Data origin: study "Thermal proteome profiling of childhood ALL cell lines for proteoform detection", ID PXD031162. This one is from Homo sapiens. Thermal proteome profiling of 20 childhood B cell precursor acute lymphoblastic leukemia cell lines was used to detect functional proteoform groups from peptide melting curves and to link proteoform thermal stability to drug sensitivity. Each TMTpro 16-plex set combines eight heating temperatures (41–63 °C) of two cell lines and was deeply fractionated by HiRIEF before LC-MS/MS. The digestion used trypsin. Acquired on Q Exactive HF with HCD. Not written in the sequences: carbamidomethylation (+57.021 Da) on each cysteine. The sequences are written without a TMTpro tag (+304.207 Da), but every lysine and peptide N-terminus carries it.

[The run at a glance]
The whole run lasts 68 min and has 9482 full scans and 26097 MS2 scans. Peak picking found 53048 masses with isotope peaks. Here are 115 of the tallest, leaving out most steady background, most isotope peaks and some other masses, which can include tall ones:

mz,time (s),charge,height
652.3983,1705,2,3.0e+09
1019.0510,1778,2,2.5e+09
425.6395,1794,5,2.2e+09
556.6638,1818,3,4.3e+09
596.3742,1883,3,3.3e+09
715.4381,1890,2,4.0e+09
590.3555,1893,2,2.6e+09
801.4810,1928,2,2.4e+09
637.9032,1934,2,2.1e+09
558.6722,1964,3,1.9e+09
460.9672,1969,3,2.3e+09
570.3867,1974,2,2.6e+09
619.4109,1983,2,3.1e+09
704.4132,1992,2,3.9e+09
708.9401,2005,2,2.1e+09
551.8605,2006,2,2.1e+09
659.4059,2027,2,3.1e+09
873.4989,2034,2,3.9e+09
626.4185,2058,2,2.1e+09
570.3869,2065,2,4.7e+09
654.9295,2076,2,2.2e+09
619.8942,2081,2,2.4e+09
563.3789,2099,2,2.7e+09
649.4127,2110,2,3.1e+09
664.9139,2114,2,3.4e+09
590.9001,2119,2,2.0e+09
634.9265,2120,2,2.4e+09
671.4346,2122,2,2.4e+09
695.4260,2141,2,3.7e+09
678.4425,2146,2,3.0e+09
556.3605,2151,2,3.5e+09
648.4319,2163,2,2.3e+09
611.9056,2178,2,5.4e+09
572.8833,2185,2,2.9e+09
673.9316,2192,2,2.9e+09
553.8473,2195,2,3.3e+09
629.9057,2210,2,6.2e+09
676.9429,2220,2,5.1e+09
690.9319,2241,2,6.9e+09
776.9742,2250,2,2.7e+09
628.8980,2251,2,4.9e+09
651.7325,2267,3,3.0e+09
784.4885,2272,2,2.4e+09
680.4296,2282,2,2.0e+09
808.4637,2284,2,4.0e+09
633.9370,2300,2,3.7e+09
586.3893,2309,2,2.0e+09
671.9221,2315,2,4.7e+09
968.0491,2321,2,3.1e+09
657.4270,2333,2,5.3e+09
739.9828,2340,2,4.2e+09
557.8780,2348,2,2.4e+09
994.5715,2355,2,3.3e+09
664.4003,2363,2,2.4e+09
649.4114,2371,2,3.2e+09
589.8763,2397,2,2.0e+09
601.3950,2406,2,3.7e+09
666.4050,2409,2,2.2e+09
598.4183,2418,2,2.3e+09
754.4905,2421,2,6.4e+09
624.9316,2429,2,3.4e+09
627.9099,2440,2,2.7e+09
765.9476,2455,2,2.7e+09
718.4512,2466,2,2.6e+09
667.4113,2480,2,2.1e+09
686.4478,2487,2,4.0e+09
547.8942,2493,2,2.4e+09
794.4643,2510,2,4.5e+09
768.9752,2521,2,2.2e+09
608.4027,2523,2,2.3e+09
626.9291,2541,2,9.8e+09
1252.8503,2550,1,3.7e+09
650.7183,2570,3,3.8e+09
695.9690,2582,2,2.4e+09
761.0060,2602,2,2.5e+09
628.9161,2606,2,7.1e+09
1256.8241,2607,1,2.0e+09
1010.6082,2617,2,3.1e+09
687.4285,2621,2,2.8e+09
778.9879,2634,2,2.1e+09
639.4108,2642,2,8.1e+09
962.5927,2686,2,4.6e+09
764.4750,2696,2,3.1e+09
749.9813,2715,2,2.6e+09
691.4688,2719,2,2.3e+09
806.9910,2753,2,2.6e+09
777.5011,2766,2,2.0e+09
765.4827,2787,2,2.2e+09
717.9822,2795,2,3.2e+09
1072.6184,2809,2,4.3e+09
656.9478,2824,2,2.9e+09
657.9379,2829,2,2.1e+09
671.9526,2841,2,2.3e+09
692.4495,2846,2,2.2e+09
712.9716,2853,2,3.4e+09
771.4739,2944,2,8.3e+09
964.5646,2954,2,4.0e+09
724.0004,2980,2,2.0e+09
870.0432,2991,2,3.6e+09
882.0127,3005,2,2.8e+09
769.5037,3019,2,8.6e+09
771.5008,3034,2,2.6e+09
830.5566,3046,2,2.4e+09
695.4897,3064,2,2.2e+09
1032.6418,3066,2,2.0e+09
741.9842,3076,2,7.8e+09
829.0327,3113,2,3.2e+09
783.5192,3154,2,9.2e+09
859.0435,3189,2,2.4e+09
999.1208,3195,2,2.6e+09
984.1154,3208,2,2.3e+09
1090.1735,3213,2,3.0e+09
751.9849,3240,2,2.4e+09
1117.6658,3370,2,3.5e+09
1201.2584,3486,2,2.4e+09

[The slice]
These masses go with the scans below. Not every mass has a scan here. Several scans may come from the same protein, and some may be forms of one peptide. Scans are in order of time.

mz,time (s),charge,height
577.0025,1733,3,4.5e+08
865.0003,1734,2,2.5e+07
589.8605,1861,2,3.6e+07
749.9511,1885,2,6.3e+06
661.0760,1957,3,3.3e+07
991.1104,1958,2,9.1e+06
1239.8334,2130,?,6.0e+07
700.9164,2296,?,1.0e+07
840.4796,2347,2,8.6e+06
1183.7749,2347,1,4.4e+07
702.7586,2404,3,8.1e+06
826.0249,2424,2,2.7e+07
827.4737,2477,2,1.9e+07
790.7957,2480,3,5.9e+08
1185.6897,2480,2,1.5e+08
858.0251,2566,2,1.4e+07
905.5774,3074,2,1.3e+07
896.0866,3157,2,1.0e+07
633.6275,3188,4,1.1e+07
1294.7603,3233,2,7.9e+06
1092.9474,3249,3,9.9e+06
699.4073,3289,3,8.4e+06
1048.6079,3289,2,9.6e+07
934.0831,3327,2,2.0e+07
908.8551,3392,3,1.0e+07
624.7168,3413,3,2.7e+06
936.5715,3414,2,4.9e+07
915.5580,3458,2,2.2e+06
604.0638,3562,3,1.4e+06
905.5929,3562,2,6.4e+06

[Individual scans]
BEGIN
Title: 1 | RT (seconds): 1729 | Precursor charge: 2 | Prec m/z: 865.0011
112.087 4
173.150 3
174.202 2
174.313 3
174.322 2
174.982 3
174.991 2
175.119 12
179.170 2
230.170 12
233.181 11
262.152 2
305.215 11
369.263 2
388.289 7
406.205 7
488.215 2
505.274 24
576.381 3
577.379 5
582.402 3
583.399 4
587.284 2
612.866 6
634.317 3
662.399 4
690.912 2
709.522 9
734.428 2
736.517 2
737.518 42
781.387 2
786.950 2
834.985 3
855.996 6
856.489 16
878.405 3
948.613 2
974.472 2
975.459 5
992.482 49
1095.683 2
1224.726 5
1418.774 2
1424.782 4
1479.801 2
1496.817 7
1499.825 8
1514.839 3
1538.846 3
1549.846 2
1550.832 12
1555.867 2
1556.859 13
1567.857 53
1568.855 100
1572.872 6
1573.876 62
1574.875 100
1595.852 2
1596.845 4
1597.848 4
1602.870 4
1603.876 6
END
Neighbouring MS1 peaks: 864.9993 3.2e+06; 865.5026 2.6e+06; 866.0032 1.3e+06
Peak annotations: imm R-NH3 (112.087); y1 (175.119); y2 (262.152); cleaved tag (305.215); y4 (406.205); internal PNFE (488.215); y5 (505.274); internal PNFEV (587.284); b5^2 (612.866); y6 (634.317); b6^2 (662.399); b7^2 (690.912); a1 (709.522); b8^2 (734.428); b1 (737.518); y7 (781.387); parent-H2O^2 (855.996); parent-NH3^2 (856.489); y8-NH3 (878.405); b3 (948.613); y9-H2O (974.472); y9-NH3 (975.459); y9 (992.482); b4 (1095.683); b5 (1224.726)
Ranking: {"KPNFEVGSSR": 0.99}
Protein: Anamorsin (CIAPIN1, Q6FI81)

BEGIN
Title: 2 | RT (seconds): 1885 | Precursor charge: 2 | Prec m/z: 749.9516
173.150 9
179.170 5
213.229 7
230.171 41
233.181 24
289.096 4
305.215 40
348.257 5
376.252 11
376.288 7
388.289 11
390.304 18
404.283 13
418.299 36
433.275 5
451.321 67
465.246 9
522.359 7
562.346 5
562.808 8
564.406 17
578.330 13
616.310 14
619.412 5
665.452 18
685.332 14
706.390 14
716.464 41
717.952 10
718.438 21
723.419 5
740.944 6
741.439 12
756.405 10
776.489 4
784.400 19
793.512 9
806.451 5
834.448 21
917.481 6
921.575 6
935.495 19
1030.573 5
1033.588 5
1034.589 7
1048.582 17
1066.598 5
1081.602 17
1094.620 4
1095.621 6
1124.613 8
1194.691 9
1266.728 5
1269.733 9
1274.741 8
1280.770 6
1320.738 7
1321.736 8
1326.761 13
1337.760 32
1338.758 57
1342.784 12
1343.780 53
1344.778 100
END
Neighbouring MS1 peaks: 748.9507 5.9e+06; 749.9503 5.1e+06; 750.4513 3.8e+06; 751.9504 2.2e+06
Peak annotations: cleaved tag (305.215); a1 (390.304); b1 (418.299); y1 (451.321); y2 (564.406); b2 (578.330); y3 (665.452); b3 (706.390); parent-H2O^2 (740.944); parent-NH3^2 (741.439); y4-NH3 (776.489); y4 (793.512); a4 (806.451); b4 (834.448); b5-H2O (917.481); y5 (921.575); b5 (935.495); b6-H2O (1030.573); b6 (1048.582); y6 (1081.602)
Ranking: {"LCQQTIK": 0.99}
Protein: RCC1 and BTB domain-containing protein 2 (RCBTB2, O95199)

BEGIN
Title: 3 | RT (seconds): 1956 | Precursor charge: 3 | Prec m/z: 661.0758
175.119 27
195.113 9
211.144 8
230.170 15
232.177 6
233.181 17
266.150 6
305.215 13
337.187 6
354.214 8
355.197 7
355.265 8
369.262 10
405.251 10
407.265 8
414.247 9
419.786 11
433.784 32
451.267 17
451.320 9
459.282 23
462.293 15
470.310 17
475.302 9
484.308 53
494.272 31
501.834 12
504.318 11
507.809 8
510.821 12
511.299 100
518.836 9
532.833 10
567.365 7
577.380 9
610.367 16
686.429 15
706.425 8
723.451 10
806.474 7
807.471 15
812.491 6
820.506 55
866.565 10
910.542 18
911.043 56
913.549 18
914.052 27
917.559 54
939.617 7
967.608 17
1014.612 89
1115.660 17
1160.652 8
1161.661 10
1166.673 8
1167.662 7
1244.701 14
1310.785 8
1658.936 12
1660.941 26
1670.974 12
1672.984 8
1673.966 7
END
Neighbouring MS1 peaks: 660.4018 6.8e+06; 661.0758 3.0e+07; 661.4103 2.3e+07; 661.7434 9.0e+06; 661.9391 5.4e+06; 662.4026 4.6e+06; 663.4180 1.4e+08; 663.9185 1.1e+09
Peak annotations: y1 (175.119); internal PP (195.113); internal PL (211.144); internal PPA (266.150); cleaved tag (305.215); internal PPAA (337.187); b1^2 (369.262); internal PPPL (405.251); internal PPLV (407.265); y4 (414.247); b2^2 (433.784); y9^2 (459.282); b3-H2O^2 (475.302); b3^2 (484.308); y5-NH3 (494.272); internal PPPLV (504.318); y10^2 (507.809); y5 (511.299); b4^2 (532.833); y6 (610.367); b7^2 (686.429); y7-NH3 (706.425); y7 (723.451); y8 (820.506); b2 (866.565); y9 (917.559); a3 (939.617); b3 (967.608); y10 (1014.612); y11 (1115.660); y12 (1244.701)
Ranking: {"KETPPPLVPPAAR": 0.99}
Protein: Methylosome protein WDR77 (WDR77, Q9BQA1)

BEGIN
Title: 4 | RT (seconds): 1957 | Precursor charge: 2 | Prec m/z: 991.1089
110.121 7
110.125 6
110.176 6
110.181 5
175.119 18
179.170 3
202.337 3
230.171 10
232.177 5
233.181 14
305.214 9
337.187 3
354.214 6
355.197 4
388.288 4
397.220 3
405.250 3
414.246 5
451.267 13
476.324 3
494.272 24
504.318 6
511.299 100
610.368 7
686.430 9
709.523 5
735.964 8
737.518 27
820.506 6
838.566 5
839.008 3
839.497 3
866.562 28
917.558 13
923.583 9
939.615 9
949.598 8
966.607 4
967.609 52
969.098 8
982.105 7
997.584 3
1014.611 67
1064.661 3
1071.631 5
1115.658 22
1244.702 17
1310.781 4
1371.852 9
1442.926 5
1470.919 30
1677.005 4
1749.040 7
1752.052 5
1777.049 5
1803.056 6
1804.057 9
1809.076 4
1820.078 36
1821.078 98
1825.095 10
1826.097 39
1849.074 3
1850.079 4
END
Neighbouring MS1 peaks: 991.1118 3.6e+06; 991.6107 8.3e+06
The same neutral mass as scan 3, in a different charge state and at about the same time. Shared peaks include that scan's y4, y5, y6, y8, y9, y10, y11 and y12.
Peak annotations: y1 (175.119); cleaved tag (305.214); internal PPAA (337.187); y4-NH3 (397.220); internal PPPL (405.250); y4 (414.246); y5-NH3 (494.272); internal PPPLV (504.318); y5 (511.299); y6 (610.368); b7^2 (686.430); a1 (709.523); b8^2 (735.964); b1 (737.518); y8 (820.506); a2 (838.566); b2 (866.562); y9 (917.558); a3 (939.615); b3-H2O (949.598); b3 (967.609); parent-H2O^2 (982.105); y10-NH3 (997.584); y10 (1014.611); b4 (1064.661); y11 (1115.658); y12 (1244.702); b7 (1371.852); a8 (1442.926); b8 (1470.919)
Ranking: {"KETPPPLVPPAAR": 0.99}
Protein: Methylosome protein WDR77 (WDR77, Q9BQA1)

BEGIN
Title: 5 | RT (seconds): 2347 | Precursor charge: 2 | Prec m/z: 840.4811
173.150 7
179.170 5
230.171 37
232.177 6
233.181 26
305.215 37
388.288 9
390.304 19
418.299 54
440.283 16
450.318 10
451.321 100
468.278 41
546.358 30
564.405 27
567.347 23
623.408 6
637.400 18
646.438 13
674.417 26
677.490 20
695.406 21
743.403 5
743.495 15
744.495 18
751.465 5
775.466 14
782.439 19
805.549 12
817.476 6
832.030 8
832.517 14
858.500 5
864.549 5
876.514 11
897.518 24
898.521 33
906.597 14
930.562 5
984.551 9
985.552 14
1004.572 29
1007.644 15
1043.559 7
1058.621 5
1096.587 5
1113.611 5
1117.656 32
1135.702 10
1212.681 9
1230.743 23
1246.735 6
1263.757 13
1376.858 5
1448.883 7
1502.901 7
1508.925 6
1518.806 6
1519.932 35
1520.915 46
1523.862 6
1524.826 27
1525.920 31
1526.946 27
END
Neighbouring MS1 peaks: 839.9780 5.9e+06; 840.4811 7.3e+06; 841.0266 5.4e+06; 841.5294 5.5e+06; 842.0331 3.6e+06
Peak annotations: cleaved tag (305.215); a1 (440.283); y1 (451.321); b1 (468.278); b2 (567.347); y2 (637.400); b3 (695.406); b4 (782.439); y4 (897.518); y4 isotope (898.521); y5 (984.551); y5 isotope (985.552)
Ranking: {"YVQSPYWK via the M+1 peak": 0.99}
Protein: Protein furry homolog-like (FRYL, O94915)

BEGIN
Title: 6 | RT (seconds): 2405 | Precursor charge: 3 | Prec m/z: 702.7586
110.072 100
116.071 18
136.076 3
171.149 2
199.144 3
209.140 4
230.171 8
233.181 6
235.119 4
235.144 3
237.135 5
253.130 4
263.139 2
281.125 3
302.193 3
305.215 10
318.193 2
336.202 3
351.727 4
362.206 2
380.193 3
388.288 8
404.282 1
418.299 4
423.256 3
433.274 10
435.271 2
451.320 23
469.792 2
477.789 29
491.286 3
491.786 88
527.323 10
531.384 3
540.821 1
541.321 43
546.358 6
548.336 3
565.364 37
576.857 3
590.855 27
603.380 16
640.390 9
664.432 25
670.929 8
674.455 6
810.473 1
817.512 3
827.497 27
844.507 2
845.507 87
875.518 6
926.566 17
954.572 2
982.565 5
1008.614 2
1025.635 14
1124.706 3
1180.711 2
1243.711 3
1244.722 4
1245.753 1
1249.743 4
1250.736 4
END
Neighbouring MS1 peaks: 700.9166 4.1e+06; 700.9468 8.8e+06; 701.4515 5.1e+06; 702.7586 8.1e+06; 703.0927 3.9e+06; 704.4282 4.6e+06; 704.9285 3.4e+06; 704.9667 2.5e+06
Peak annotations: imm H (110.072); imm Y (136.076); internal VV-CO (171.149); internal VV (199.144); internal HV-CO (209.140); internal VY-CO (235.144); internal HV (237.135); internal E(+14.02)H-CO (253.130); internal VY (263.139); internal E(+14.02)H (281.125); cleaved tag (305.215); internal HVV (336.202); internal VVY (362.206); internal VE(+14.02)H (380.193); b1 (433.274); internal HVVV (435.271); y1 (451.320); b6^2 (491.786); b7^2 (541.321); b2 (546.358); y2-NH3 (548.336); y2 (565.364); b8^2 (590.855); b3 (603.380); b9^2 (640.390); y3 (664.432); y4-NH3 (810.473); a5 (817.512); y4 (827.497); b5 (845.507); y5 (926.566); a6 (954.572); b6 (982.565); y6-NH3 (1008.614); y6 (1025.635); y7 (1124.706); b8 (1180.711)
Ranking: {"QIGVE(+14.02)HVVVYVNK": 0.90}
Protein: Elongation factor Tu, mitochondrial (TUFM, P49411)

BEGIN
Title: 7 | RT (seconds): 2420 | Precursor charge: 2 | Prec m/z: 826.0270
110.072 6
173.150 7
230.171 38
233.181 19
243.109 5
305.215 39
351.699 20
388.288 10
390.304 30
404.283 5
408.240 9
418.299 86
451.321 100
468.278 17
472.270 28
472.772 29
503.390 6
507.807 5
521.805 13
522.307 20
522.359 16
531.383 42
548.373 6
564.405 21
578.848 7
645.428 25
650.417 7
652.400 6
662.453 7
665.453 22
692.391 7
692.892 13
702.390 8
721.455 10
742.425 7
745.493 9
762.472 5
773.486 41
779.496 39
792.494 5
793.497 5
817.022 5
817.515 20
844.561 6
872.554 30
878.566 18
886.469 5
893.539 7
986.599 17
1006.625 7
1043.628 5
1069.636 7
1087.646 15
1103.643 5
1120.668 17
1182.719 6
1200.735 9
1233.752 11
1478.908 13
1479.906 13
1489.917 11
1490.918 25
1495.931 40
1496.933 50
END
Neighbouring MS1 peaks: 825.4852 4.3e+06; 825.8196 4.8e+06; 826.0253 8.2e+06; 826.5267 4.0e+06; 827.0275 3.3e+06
Peak annotations: internal NQ (243.109); cleaved tag (305.215); a1 (390.304); b1 (418.299); y1 (451.321); a2 (503.390); b2 (531.383); y2 (564.405); b3 (645.428); y3 (665.453); a4 (745.493); y4-NH3 (762.472); b4 (773.486); y4 (779.496); parent-H2O^2 (817.022); parent-NH3^2 (817.515); a5 (844.561); b5 (872.554); y5 (878.566); b6 (986.599); y6 (1006.625); b7-H2O (1069.636); b7 (1087.646); y7-NH3 (1103.643); y7 (1120.668); b8-H2O (1182.719); b8 (1200.735); y8 (1233.752)
Ranking: {"LINQVNTIK": 0.99}
Protein: Protein furry homolog-like (FRYL, O94915)

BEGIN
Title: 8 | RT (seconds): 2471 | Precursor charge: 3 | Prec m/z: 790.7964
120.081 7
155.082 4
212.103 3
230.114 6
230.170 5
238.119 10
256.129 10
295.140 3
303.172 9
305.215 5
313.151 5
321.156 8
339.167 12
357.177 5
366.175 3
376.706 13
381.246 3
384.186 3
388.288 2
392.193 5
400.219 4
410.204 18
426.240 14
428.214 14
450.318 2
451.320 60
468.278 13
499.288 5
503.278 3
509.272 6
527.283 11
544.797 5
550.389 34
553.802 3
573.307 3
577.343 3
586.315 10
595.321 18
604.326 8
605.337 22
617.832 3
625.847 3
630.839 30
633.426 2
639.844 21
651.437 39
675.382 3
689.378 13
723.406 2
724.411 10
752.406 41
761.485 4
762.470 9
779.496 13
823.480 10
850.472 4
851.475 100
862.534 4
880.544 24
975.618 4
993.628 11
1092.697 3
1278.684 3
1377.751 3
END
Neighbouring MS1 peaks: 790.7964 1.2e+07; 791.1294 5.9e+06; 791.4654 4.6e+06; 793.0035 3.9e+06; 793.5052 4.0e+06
Peak annotations: imm F (120.081); internal PG (155.082); internal TQ-H2O (212.103); internal TQ (230.114); internal PGT-H2O (238.119); internal PGT (256.129); b2^2 (303.172); cleaved tag (305.215); internal PGTT (357.177); b3^2 (376.706); y4-H2O^2 (381.246); b4^2 (426.240); internal PGTTA (428.214); y1 (451.320); b1 (468.278); b6^2 (503.278); internal PGTTAV (527.283); b7-H2O^2 (544.797); y2 (550.389); b7^2 (553.802); a2 (577.343); b8-H2O^2 (595.321); b8^2 (604.326); b2 (605.337); b9-H2O^2 (630.839); y3-H2O (633.426); b9^2 (639.844); y3 (651.437); b10^2 (689.378); a3 (724.411); b3 (752.406); y4-H2O (761.485); y4-NH3 (762.470); y4 (779.496); a4 (823.480); b4 (851.475); y5-H2O (862.534); y5 (880.544); y6-H2O (975.618); y6 (993.628); y7 (1092.697); b9 (1278.684); b10 (1377.751)
Ranking: {"YHFVPGTTAVLTQTVK": 0.99}
Protein: Proteasome subunit beta type-10 (PSMB10, P40306)

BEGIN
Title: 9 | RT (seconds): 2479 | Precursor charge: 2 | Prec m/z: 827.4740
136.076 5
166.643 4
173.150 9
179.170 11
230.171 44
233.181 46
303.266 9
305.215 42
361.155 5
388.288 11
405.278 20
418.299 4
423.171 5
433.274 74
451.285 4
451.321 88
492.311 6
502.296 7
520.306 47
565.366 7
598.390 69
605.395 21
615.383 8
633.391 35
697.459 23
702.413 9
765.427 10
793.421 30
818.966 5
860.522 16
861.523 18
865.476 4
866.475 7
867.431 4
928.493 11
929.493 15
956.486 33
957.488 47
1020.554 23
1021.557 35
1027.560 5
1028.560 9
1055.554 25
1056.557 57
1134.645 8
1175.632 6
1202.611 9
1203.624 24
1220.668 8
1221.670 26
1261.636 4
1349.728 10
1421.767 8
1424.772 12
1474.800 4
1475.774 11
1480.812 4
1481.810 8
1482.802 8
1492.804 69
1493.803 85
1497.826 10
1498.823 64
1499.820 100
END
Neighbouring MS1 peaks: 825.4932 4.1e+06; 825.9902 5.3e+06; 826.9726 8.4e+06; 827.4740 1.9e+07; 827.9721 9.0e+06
Peak annotations: imm Y (136.076); cleaved tag (305.215); internal SIC (361.155); a1 (405.278); internal CYV (423.171); b1 (433.274); y1 (451.321); a2 (492.311); b2-H2O (502.296); b2 (520.306); y2 (598.390); a3 (605.395); b3-H2O (615.383); b3 (633.391); y3 (697.459); a4 (765.427); b4 (793.421); y4 (860.522); y4 isotope (861.523); a5 (928.493); a5 isotope (929.493); b5 (956.486); b5 isotope (957.488); y5 (1020.554); y5 isotope (1021.557); a6 (1027.560); a6 isotope (1028.560); b6 (1055.554); b6 isotope (1056.557); y7 (1220.668); y7 isotope (1221.670)
Ranking: {"QSICYVFK via the M+1 peak": 0.99}
Protein: TBC1 domain family member 1 (TBC1D1, Q86TI0)

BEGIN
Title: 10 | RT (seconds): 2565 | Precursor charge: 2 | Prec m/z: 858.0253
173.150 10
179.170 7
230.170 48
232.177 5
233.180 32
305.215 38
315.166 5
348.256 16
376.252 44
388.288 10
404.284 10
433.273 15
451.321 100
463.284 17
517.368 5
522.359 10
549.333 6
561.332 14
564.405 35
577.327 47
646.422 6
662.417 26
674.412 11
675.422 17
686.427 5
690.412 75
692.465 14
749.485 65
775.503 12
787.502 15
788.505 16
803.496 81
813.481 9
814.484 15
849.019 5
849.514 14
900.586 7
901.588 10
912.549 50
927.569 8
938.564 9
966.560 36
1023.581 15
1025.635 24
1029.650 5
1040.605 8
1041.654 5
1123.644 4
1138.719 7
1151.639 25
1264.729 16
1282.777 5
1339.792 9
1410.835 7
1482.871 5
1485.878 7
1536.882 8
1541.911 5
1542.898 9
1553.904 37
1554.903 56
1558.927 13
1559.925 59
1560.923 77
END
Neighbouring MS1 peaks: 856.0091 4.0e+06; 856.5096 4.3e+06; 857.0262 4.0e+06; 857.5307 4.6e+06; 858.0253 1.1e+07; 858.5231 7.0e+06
Peak annotations: cleaved tag (305.215); internal SNL (315.166); a1 (348.256); b1 (376.252); y1 (451.321); b2 (463.284); a3 (549.333); y2 (564.405); b3 (577.327); a4 (662.417); b4 (690.412); y3 (692.465); y4 (749.485); a5 (775.503); b5 (803.496); parent-H2O^2 (849.019); parent-NH3^2 (849.514); y5 (912.549); a6 (938.564); b6 (966.560); b7 (1023.581); y6 (1025.635); a8 (1123.644); y7 (1138.719); b8 (1151.639); b9 (1264.729); y9 (1339.792)
Ranking: {"ASNLLYGQLK": 0.99}
Protein: DnaJ homolog subfamily C member 10 (DNAJC10, Q8IXB1)

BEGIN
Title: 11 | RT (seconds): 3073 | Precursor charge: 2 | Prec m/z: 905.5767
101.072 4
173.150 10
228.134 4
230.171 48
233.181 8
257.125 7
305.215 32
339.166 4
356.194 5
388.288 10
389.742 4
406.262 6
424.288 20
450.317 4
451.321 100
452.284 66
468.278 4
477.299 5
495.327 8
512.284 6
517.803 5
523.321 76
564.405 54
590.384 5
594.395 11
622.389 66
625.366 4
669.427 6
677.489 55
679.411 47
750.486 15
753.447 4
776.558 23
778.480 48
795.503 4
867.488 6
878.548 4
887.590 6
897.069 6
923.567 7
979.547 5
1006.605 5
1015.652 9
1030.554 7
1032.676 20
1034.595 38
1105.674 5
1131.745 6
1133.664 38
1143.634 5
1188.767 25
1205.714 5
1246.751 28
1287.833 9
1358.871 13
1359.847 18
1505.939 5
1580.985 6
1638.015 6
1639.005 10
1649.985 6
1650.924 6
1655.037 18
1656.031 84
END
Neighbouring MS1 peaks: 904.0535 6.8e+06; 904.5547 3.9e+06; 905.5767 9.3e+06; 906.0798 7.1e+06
Peak annotations: imm Q (101.072); internal VQ (228.134); internal QQ (257.125); cleaved tag (305.215); internal VQQ (356.194); a1 (424.288); y1 (451.321); b1 (452.284); a2 (495.327); b2 (523.321); y2 (564.405); a3 (594.395); b3 (622.389); y3 (677.489); b4 (679.411); a5 (750.486); y4 (776.558); b5 (778.480); y5-NH3 (887.590); parent-NH3^2 (897.069); a7 (1006.605); y6-NH3 (1015.652); y6 (1032.676); b7 (1034.595); a8 (1105.674); y7 (1131.745); b8 (1133.664); y8 (1188.767); b9 (1246.751); y9 (1287.833); y10 (1358.871)
Ranking: {"FAVGVQQVLLK": 0.99}
Protein: Importin-7 (IPO7, O95373)

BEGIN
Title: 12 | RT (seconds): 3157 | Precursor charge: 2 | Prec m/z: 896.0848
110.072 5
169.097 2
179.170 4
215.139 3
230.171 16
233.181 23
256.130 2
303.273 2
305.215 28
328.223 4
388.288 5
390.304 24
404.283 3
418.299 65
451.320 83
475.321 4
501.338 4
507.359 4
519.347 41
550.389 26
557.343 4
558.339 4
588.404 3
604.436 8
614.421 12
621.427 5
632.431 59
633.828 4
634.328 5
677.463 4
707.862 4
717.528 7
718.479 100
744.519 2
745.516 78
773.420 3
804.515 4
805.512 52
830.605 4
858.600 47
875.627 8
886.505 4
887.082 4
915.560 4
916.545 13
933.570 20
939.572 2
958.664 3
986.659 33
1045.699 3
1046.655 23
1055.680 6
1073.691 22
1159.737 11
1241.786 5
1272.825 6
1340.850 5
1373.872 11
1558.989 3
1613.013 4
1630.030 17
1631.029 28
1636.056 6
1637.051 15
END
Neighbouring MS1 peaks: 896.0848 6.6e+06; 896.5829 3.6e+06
Peak annotations: internal PA (169.097); internal TL (215.139); internal SPA (256.130); cleaved tag (305.215); internal TLL (328.223); a1 (390.304); b1 (418.299); y1 (451.320); b2-H2O (501.338); b2 (519.347); y2 (550.389); a3 (604.436); b3-H2O (614.421); y3 (621.427); b3 (632.431); y4 (718.479); b4 (745.516); y5 (805.512); a5 (830.605); b5 (858.600); parent-H2O^2 (887.082); y6-H2O (915.560); y6-NH3 (916.545); y6 (933.570); a6 (958.664); b6 (986.659); a7 (1045.699); y7 (1046.655); b7-H2O (1055.680); b7 (1073.691); y8 (1159.737); b9 (1241.786); y9 (1272.825); b10 (1340.850); y10 (1373.872)
Ranking: {"ITLLLQSPAVK": 0.99}
Protein: E3 ubiquitin-protein ligase HECW1 (HECW1, Q76N89)

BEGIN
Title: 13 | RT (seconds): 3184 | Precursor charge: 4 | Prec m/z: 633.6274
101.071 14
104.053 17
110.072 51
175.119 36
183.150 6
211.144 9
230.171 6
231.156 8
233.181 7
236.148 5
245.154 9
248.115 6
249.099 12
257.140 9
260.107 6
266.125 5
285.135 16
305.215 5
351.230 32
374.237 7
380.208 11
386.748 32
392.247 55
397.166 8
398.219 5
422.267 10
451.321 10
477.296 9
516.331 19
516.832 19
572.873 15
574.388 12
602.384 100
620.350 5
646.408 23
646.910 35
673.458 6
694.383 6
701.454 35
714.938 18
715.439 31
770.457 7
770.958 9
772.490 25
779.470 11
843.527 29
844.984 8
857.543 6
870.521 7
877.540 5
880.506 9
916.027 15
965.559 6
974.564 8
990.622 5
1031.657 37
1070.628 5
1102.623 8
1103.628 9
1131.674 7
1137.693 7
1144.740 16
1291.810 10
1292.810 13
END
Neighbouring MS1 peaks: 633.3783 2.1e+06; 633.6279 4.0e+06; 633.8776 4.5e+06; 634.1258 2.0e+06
Peak annotations: imm Q (101.071); imm M (104.053); imm H (110.072); y1 (175.119); internal PL-CO (183.150); internal PL (211.144); internal HF-CO (257.140); internal MQ (260.107); internal QH (266.125); internal HF (285.135); cleaved tag (305.215); b1 (392.247); internal MQH (397.166); internal HFL (398.219); y6^2 (516.331); y6^2 isotope (516.832); y7^2 (572.873); a3 (574.388); b3 (602.384); b9^2 (620.350); y8^2 (646.408); y8^2 isotope (646.910); a4 (673.458); b4 (701.454); y9^2 (714.938); y9^2 isotope (715.439); y10-NH3^2 (770.457); y10-NH3^2 isotope (770.958); b5 (772.490); b6 (843.527); internal PVLKD (857.543); b7 (974.564); y6 (1031.657); b8 (1102.623); b8 isotope (1103.628); y7 (1144.740); y8 (1291.810); y8 isotope (1292.810)
Ranking: {"SPLVAAMQHFLPVLKDR via the M+1 peak": 0.80, "SPLVAAMQ(+0.98)HFLPVLKDR": 0.05}
The 1 Da shift has two readings: isotope or deamidation.
Protein: Importin-7 (IPO7, O95373)

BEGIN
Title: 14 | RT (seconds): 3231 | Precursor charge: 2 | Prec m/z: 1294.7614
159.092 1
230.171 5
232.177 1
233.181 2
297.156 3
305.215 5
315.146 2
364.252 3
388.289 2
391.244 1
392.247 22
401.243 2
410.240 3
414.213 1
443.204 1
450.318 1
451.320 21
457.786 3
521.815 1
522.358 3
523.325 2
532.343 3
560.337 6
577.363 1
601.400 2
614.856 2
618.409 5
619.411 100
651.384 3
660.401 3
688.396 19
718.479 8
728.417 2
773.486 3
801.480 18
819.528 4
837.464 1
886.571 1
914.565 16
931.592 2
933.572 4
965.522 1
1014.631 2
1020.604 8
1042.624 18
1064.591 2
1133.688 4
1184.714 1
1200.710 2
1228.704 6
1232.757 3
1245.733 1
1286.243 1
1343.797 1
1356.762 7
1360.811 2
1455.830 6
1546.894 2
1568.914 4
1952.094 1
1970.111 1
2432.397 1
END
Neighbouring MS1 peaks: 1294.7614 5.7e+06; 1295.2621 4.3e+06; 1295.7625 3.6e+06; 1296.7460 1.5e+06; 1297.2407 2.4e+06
Peak annotations: imm W (159.092); internal PAQ (297.156); cleaved tag (305.215); internal QW (315.146); a1 (364.252); b1 (392.247); internal PAQI (410.240); internal WQV (414.213); internal QWQ (443.204); y1 (451.320); y2 (522.358); internal PAQIL (523.325); a3 (532.343); b3 (560.337); y3-H2O (601.400); y3 (619.411); internal PAQILQ (651.384); a4 (660.401); b4 (688.396); y4 (718.479); a5 (773.486); b5 (801.480); y5 (819.528); a6 (886.571); b6 (914.565); y6 (933.572); a7 (1014.631); y7 (1020.604); b7 (1042.624); y8 (1133.688); a8 (1200.710); b8 (1228.704); y9 (1232.757); parent-NH3^2 (1286.243); y10-NH3 (1343.797); b9 (1356.762); y10 (1360.811); b10 (1455.830); y11 (1546.894); b11 (1568.914); b15-H2O (1952.094); b15 (1970.111)
Ranking: {"SPAQILQWQVLSNTVPAK": 0.99}
Protein: Kappa-casein (CSN3, P02668, Bos taurus), a common contaminant

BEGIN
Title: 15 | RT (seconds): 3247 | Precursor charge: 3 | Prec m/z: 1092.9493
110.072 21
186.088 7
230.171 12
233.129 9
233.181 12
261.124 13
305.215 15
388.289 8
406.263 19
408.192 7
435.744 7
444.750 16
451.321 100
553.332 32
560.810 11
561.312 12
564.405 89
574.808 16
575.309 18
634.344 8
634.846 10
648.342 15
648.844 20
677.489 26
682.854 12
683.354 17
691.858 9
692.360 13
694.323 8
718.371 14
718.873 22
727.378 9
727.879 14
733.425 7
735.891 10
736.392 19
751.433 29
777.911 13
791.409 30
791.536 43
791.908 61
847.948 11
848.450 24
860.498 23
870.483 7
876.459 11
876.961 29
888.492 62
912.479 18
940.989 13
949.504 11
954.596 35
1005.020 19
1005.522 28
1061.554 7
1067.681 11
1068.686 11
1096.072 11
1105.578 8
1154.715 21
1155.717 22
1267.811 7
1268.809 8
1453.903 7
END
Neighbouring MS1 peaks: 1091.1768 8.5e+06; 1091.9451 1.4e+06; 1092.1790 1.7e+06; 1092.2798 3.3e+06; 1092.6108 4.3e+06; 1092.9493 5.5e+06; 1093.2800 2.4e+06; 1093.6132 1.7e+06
Peak annotations: imm H (110.072); internal GQ (186.088); internal PY-CO (233.129); internal PY (261.124); cleaved tag (305.215); b1 (406.263); internal PYF (408.192); b5-H2O^2 (435.744); b5^2 (444.750); y1 (451.321); b2 (553.332); y2 (564.405); b7^2 (574.808); b7^2 isotope (575.309); b8^2 (648.342); b8^2 isotope (648.844); y3 (677.489); b9-H2O^2 (682.854); b9-H2O^2 isotope (683.354); b9^2 (691.858); b9^2 isotope (692.360); internal PYFSAQ (694.323); b10-H2O^2 (718.371); b10-H2O^2 isotope (718.873); b10^2 (727.378); b10^2 isotope (727.879); b4-H2O (733.425); b4 (751.433); b11^2 (791.409); y4 (791.536); b11^2 isotope (791.908); b12^2 (847.948); b12^2 isotope (848.450); a5 (860.498); b5-H2O (870.483); b13^2 (876.459); b13^2 isotope (876.961); b5 (888.492); y5 (954.596); y6 (1067.681); y6 isotope (1068.686); b18-NH3^2 (1096.072); y7 (1154.715); y7 isotope (1155.717)
Ranking: {"TFPTHPYFSAQLGAGQLSLYNILK via the M+2 peak": 0.85, "TFPTHPYFSAQLGAGQ(+0.98)LSLYNILK via the M+1 peak": 0.10}
The 1 Da shift has two readings: isotope or deamidation.
Protein: TBC1 domain family member 1 (TBC1D1, Q86TI0)

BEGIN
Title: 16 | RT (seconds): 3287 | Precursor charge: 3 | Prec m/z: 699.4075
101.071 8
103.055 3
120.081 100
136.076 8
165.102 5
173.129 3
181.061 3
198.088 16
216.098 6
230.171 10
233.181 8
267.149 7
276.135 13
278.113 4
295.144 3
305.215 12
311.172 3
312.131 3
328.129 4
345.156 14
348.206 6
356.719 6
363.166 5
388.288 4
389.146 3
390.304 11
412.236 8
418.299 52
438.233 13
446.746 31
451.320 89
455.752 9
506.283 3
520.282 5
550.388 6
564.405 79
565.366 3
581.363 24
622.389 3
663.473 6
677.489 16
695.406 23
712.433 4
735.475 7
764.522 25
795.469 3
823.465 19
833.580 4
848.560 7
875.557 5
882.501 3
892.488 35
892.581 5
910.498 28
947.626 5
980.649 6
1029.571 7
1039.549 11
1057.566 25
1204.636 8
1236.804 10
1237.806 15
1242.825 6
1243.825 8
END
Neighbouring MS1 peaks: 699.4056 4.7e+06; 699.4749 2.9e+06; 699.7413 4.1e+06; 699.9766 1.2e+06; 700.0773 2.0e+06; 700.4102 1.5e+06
Peak annotations: imm Q (101.071); imm F (120.081); imm Y (136.076); internal QS-H2O (198.088); internal QS (216.098); internal FF-CO (267.149); internal FQ (276.135); internal YN (278.113); internal FF (295.144); cleaved tag (305.215); internal QSF-H2O (345.156); internal QSF (363.166); a1 (390.304); b1 (418.299); y1 (451.320); y2 (564.405); b2 (581.363); y3 (677.489); b3 (695.406); y4 (764.522); a4 (795.469); b4 (823.465); y5-NH3 (875.557); a5 (882.501); b5-H2O (892.488); y5 (892.581); b5 (910.498); a6 (1029.571); b6-H2O (1039.549); b6 (1057.566); b7 (1204.636)
Ranking: {"IYNQSFFQSLLK": 0.99}
Protein: [F-actin]-monooxygenase MICAL1 (MICAL1, Q8TDZ2)
Likely also present: LFGLLVK [z=2] - y2 (550.388); b2 (565.366); b3 (622.389); y3 (663.473); b4 (735.475); y5 (833.580); b5 (848.560); b6 (947.626); y6 (980.649)

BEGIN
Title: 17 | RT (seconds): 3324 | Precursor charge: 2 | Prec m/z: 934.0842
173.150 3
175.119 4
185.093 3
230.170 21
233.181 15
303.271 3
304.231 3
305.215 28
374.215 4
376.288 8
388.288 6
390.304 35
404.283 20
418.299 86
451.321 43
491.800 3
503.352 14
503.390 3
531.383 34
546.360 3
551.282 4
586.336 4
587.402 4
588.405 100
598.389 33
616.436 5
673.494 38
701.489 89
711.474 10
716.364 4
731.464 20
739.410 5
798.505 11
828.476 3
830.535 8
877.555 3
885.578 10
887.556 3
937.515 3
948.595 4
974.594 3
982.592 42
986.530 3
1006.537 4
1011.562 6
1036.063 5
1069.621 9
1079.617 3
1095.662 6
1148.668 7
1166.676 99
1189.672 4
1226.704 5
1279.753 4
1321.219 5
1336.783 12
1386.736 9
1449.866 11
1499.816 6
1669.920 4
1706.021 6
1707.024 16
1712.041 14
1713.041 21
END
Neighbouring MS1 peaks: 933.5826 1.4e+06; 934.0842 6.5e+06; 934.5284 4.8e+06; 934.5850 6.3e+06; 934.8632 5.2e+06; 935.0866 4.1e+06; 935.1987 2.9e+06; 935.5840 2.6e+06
Peak annotations: internal PS (185.093); cleaved tag (305.215); a1 (390.304); b1 (418.299); y1 (451.321); y6^2 (491.800); a2 (503.390); b2 (531.383); b3 (588.405); y2 (598.389); a4 (673.494); b4 (701.489); y3 (711.474); y4 (798.505); b6 (885.578); y6 (982.592); y7 (1069.621); y8-H2O (1148.668); y8 (1166.676); y9 (1279.753); y10 (1336.783); y11 (1449.866)
Ranking: {"IIGIPSPSSLFK": 0.99}
Protein: Protein furry homolog-like (FRYL, O94915)

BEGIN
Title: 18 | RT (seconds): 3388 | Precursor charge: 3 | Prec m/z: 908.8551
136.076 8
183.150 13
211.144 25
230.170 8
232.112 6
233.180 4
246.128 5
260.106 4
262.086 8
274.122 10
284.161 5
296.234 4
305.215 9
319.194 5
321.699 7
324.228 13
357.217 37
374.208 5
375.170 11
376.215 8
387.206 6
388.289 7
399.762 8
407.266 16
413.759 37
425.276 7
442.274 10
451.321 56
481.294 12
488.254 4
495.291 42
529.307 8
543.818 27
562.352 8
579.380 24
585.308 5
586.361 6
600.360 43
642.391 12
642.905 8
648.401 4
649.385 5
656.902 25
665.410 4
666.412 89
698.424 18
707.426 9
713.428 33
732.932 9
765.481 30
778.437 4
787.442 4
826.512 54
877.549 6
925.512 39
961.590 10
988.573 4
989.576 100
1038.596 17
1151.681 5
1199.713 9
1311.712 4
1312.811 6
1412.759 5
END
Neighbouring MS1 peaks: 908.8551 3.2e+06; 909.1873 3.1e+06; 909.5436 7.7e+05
Peak annotations: imm Y (136.076); internal PL-CO (183.150); internal PL (211.144); internal CV-CO (232.112); internal CL-CO (246.128); internal CV (260.106); internal TC (262.086); internal CL (274.122); cleaved tag (305.215); b3^2 (321.699); internal PLI (324.228); b4^2 (357.217); internal LYP (374.208); internal ITC (375.170); internal CLL (387.206); b5^2 (413.759); internal PLIT (425.276); b1 (442.274); y1 (451.321); internal LITC (488.254); b6^2 (495.291); b2 (529.307); b7^2 (543.818); y2-NH3 (562.352); y2 (579.380); internal PLITC (585.308); b8^2 (600.360); b3 (642.391); y3-H2O (648.401); y3-NH3 (649.385); b9^2 (656.902); y3 (666.412); b10-H2O^2 (698.424); b10^2 (707.426); b4 (713.428); y4 (765.481); b11-H2O^2 (778.437); b11^2 (787.442); b5 (826.512); y5 (925.512); b6 (989.576); y6 (1038.596); y7 (1151.681); b8 (1199.713); y8 (1311.712); y9 (1412.759)
Ranking: {"HSLALYPLITCLLCVSQK": 0.99}
Protein: Protein furry homolog-like (FRYL, O94915)

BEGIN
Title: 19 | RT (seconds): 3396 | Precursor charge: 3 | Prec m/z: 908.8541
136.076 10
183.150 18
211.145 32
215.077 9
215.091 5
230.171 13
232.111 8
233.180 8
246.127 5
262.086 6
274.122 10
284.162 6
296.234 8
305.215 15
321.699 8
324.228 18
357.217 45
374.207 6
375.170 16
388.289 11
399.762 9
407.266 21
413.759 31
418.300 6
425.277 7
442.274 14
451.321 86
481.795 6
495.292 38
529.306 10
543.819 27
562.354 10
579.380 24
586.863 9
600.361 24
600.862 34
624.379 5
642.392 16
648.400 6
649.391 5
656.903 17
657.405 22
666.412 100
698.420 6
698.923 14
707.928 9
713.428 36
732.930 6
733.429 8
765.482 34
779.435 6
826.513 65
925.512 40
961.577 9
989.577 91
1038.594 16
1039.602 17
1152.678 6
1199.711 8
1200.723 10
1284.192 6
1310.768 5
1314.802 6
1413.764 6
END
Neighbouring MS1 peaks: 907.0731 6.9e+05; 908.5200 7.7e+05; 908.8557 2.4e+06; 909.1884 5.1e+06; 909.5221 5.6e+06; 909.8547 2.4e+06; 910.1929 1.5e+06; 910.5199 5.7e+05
Same precursor as scan 18 and at about the same time. Recurring here: scan 18's b8^2, b9^2, y1, y2, y3, y4, y5 and y6.
Peak annotations: imm Y (136.076); internal PL-CO (183.150); internal PL (211.145); internal CL-CO (246.127); internal TC (262.086); internal CL (274.122); cleaved tag (305.215); b3^2 (321.699); internal PLI (324.228); b4^2 (357.217); internal LYP (374.207); internal ITC (375.170); b5^2 (413.759); internal PLIT (425.277); b1 (442.274); y1 (451.321); b6^2 (495.292); b2 (529.306); b7^2 (543.819); y2-NH3 (562.354); y2 (579.380); b8^2 (600.361); b8^2 isotope (600.862); b3-H2O (624.379); b3 (642.392); y3-H2O (648.400); y3-NH3 (649.391); b9^2 (656.903); b9^2 isotope (657.405); y3 (666.412); b10-H2O^2 (698.420); b4 (713.428); y4 (765.482); b5 (826.513); y5 (925.512); a6 (961.577); b6 (989.577); y6 (1038.594); y6 isotope (1039.602); b8 (1199.711); b8 isotope (1200.723)
Ranking: {"HSLALYPLITCLLCVSQK": 0.99}
Protein: Protein furry homolog-like (FRYL, O94915)

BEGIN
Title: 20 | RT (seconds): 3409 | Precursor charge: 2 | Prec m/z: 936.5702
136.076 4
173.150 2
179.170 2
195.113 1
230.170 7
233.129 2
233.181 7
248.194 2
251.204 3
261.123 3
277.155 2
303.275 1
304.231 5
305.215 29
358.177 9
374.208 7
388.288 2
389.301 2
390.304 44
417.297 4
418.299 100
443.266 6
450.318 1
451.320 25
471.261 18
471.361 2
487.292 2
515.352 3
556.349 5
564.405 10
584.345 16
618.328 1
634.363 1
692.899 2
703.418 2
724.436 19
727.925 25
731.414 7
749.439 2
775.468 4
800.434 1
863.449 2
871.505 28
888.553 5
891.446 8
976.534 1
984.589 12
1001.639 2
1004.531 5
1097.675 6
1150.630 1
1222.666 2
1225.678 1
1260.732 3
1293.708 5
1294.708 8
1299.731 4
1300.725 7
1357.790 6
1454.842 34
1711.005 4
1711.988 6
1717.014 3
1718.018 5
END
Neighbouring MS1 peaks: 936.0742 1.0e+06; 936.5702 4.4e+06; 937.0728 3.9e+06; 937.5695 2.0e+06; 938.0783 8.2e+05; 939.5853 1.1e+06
Peak annotations: imm Y (136.076); internal PP (195.113); internal PY-CO (233.129); internal PY (261.123); internal YL (277.155); cleaved tag (305.215); internal PPY (358.177); internal PYL (374.208); a1 (390.304); b1 (418.299); y1 (451.320); internal PPYL (471.261); internal PYLI (487.292); b2 (515.352); y2 (564.405); internal PPYLI (584.345); internal PYLIF (634.363); y3 (724.436); y9^2 (727.925); internal PPYLIF (731.414); b4 (775.468); y4 (871.505); b5 (888.553); y5 (984.589); b6 (1001.639); y6 (1097.675); y7 (1260.732); y8 (1357.790); y9 (1454.842)
Ranking: {"LPPYLIFCIK": 0.99}
Protein: Ubiquitin carboxyl-terminal hydrolase 39 (USP39, Q53GS9)

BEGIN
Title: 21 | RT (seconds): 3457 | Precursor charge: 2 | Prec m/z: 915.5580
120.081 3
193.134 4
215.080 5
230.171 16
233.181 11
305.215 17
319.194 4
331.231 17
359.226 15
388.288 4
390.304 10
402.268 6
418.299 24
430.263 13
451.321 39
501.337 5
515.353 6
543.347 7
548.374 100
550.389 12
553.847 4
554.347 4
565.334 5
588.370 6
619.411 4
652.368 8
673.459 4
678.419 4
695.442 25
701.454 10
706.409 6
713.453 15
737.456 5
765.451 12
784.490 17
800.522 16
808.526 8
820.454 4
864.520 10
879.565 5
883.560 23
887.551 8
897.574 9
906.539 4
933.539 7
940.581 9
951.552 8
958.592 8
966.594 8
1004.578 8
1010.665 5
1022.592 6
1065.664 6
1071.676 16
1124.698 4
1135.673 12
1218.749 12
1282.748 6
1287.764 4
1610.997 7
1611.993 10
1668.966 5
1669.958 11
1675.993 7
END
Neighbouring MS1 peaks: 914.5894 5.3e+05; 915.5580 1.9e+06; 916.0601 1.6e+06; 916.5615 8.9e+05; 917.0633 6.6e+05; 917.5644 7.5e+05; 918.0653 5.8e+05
Peak annotations: imm F (120.081); cleaved tag (305.215); a1 (390.304); b1 (418.299); y1 (451.321); b2-CH4SO (501.337); y2 (548.374); b2 (565.334); b3-CH4SO (588.370); b3 (652.368); y3-NH3 (678.419); y3 (695.442); b4-CH4SO (701.454); a4 (737.456); b4 (765.451); b5-CH4SO (800.522); y4 (808.526); b5 (864.520); y5 (879.565); parent-CH4SO^2 (883.560); b6-CH4SO (887.551); b6-H2O (933.539); b6 (951.552); b7-CH4SO (958.592); y6 (966.594); b7-H2O (1004.578); b7 (1022.592); y7 (1065.664); b8-CH4SO (1071.676); b8 (1135.673); b9-CH4SO (1218.749); b9 (1282.748)
Ranking: {"LM(+15.99)SIVSALFPK": 0.99}
Protein: Protein furry homolog-like (FRYL, O94915)

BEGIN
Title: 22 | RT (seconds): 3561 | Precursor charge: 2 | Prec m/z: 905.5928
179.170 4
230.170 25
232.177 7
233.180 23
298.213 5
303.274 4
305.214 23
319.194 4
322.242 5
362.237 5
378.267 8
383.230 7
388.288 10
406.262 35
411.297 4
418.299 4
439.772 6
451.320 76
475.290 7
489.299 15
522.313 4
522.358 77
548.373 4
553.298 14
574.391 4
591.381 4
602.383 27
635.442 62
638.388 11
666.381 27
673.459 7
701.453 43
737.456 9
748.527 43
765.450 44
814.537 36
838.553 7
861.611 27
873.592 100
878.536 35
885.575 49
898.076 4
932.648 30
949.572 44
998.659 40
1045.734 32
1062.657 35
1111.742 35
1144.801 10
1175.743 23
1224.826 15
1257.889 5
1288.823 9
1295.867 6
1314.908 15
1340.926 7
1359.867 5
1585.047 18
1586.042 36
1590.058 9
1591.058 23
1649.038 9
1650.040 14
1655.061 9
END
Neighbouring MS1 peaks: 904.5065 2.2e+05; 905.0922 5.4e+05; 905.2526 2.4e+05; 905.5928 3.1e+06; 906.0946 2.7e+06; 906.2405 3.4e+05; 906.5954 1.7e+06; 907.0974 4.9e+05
Peak annotations: internal LAL (298.213); cleaved tag (305.214); a1 (378.267); b1 (406.262); internal LALL (411.297); y1 (451.320); b2-CH4SO (489.299); y2 (522.358); b2 (553.298); b3-CH4SO (602.383); y3 (635.442); a3 (638.388); b3 (666.381); b4-CH4SO (701.453); a4 (737.456); y4 (748.527); b4 (765.450); b5-CH4SO (814.537); y5 (861.611); parent-CH4SO^2 (873.592); b5 (878.536); b6-CH4SO (885.575); y6 (932.648); b6 (949.572); b7-CH4SO (998.659); y7 (1045.734); b7 (1062.657); b8-CH4SO (1111.742); y8 (1144.801); b8 (1175.743); b9-CH4SO (1224.826); y9 (1257.889); b9 (1288.823); b10-CH4SO (1295.867); y10-CH4SO (1340.926); b10 (1359.867)
Ranking: {"TM(+15.99)LVLALLLAK": 0.99}
Protein: BH3-interacting domain death agonist (BID, P55957)

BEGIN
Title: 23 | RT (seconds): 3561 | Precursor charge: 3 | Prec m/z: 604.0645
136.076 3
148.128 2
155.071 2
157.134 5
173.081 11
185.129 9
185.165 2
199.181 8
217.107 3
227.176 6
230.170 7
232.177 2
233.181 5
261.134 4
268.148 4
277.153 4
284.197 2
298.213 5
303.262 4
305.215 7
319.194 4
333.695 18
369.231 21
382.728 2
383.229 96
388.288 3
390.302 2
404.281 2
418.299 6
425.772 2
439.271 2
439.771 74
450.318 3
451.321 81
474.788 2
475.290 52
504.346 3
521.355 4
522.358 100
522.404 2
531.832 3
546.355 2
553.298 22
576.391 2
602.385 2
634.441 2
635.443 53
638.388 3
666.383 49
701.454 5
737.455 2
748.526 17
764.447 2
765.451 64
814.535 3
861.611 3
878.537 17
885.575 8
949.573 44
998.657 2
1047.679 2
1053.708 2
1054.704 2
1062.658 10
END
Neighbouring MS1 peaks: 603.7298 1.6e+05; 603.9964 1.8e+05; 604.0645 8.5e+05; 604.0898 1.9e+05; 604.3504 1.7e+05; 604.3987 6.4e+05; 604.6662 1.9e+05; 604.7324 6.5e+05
Same neutral mass as scan 22, in a different charge state and at about the same time. Recurring here: that scan's b5, b6, b7, y1, y2, y3, y4 and y5.
Peak annotations: internal LA-CO (157.134); internal LA (185.129); internal LL-CO (199.181); internal LL (227.176); internal VLA (284.197); internal LAL (298.213); cleaved tag (305.215); y1 (451.321); y2-H2O (504.346); y2 (522.358); b2 (553.298); b3-CH4SO (602.385); y3 (635.443); a3 (638.388); b3 (666.383); b4-CH4SO (701.454); a4 (737.455); y4 (748.526); b4 (765.451); b5-CH4SO (814.535); y5 (861.611); b5 (878.537); b6-CH4SO (885.575); b6 (949.573); b7-CH4SO (998.657); b7 (1062.658)
Ranking: {"TM(+15.99)LVLALLLAK": 0.99}
Protein: BH3-interacting domain death agonist (BID, P55957)

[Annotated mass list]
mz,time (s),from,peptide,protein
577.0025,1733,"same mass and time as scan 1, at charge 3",KPNFEVGSSR,CIAPIN1
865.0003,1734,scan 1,KPNFEVGSSR,CIAPIN1
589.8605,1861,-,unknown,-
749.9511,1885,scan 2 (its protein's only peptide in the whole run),LCQQTIK,RCBTB2 (rests on one peptide)
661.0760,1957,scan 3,KETPPPLVPPAAR,WDR77
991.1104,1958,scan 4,KETPPPLVPPAAR,WDR77
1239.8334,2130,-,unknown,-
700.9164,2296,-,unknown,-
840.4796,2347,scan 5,YVQSPYWK via the M+1 peak,FRYL
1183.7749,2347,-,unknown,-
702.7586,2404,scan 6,QIGVE(+14.02)HVVVYVNK,TUFM
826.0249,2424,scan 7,LINQVNTIK,FRYL
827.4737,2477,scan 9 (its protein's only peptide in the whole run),QSICYVFK via the M+1 peak,TBC1D1 (rests on one peptide)
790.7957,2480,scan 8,YHFVPGTTAVLTQTVK,PSMB10
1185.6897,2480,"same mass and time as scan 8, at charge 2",YHFVPGTTAVLTQTVK,PSMB10
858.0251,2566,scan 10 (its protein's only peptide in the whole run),ASNLLYGQLK,DNAJC10 (rests on one peptide)
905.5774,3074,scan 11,FAVGVQQVLLK,IPO7
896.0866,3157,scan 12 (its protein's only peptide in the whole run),ITLLLQSPAVK,HECW1 (rests on one peptide)
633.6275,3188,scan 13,SPLVAAMQHFLPVLKDR via the M+1 peak (uncertain),IPO7
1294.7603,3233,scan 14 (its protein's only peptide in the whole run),SPAQILQWQVLSNTVPAK,"CSN3 of Bos taurus, a contaminant (rests on one peptide)"
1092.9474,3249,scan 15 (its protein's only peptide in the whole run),TFPTHPYFSAQLGAGQLSLYNILK via the M+2 peak,TBC1D1 (rests on one peptide)
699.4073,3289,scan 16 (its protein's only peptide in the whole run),IYNQSFFQSLLK,MICAL1 (rests on one peptide)
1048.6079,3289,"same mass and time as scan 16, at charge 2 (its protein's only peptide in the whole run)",IYNQSFFQSLLK,MICAL1 (rests on one peptide)
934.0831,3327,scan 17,IIGIPSPSSLFK,FRYL
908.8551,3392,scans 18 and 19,HSLALYPLITCLLCVSQK,FRYL
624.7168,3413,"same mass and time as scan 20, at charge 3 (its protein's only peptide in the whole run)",LPPYLIFCIK,USP39 (rests on one peptide)
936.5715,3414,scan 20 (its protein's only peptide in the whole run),LPPYLIFCIK,USP39 (rests on one peptide)
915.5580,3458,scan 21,LM(+15.99)SIVSALFPK,FRYL
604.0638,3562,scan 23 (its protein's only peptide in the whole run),TM(+15.99)LVLALLLAK,BID (rests on one peptide)
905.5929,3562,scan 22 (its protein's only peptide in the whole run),TM(+15.99)LVLALLLAK,BID (rests on one peptide)

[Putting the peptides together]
- Scans 5, 7, 17, 18, 19 and 21: 5 peptides of Protein furry homolog-like (FRYL, O94915). These scans cover residues 309-326, 382-392, 908-919, 2233-2240 and 2852-2860 of its 3013 residues.
- Scans 9 and 15: 2 peptides of TBC1 domain family member 1 (TBC1D1, Q86TI0). These scans cover residues 126-133 and 855-878 of its 1168 residues.
- Scans 11 and 13: 2 peptides of Importin-7 (IPO7, O95373). These scans cover residues 168-184 and 296-306 of its 1038 residues.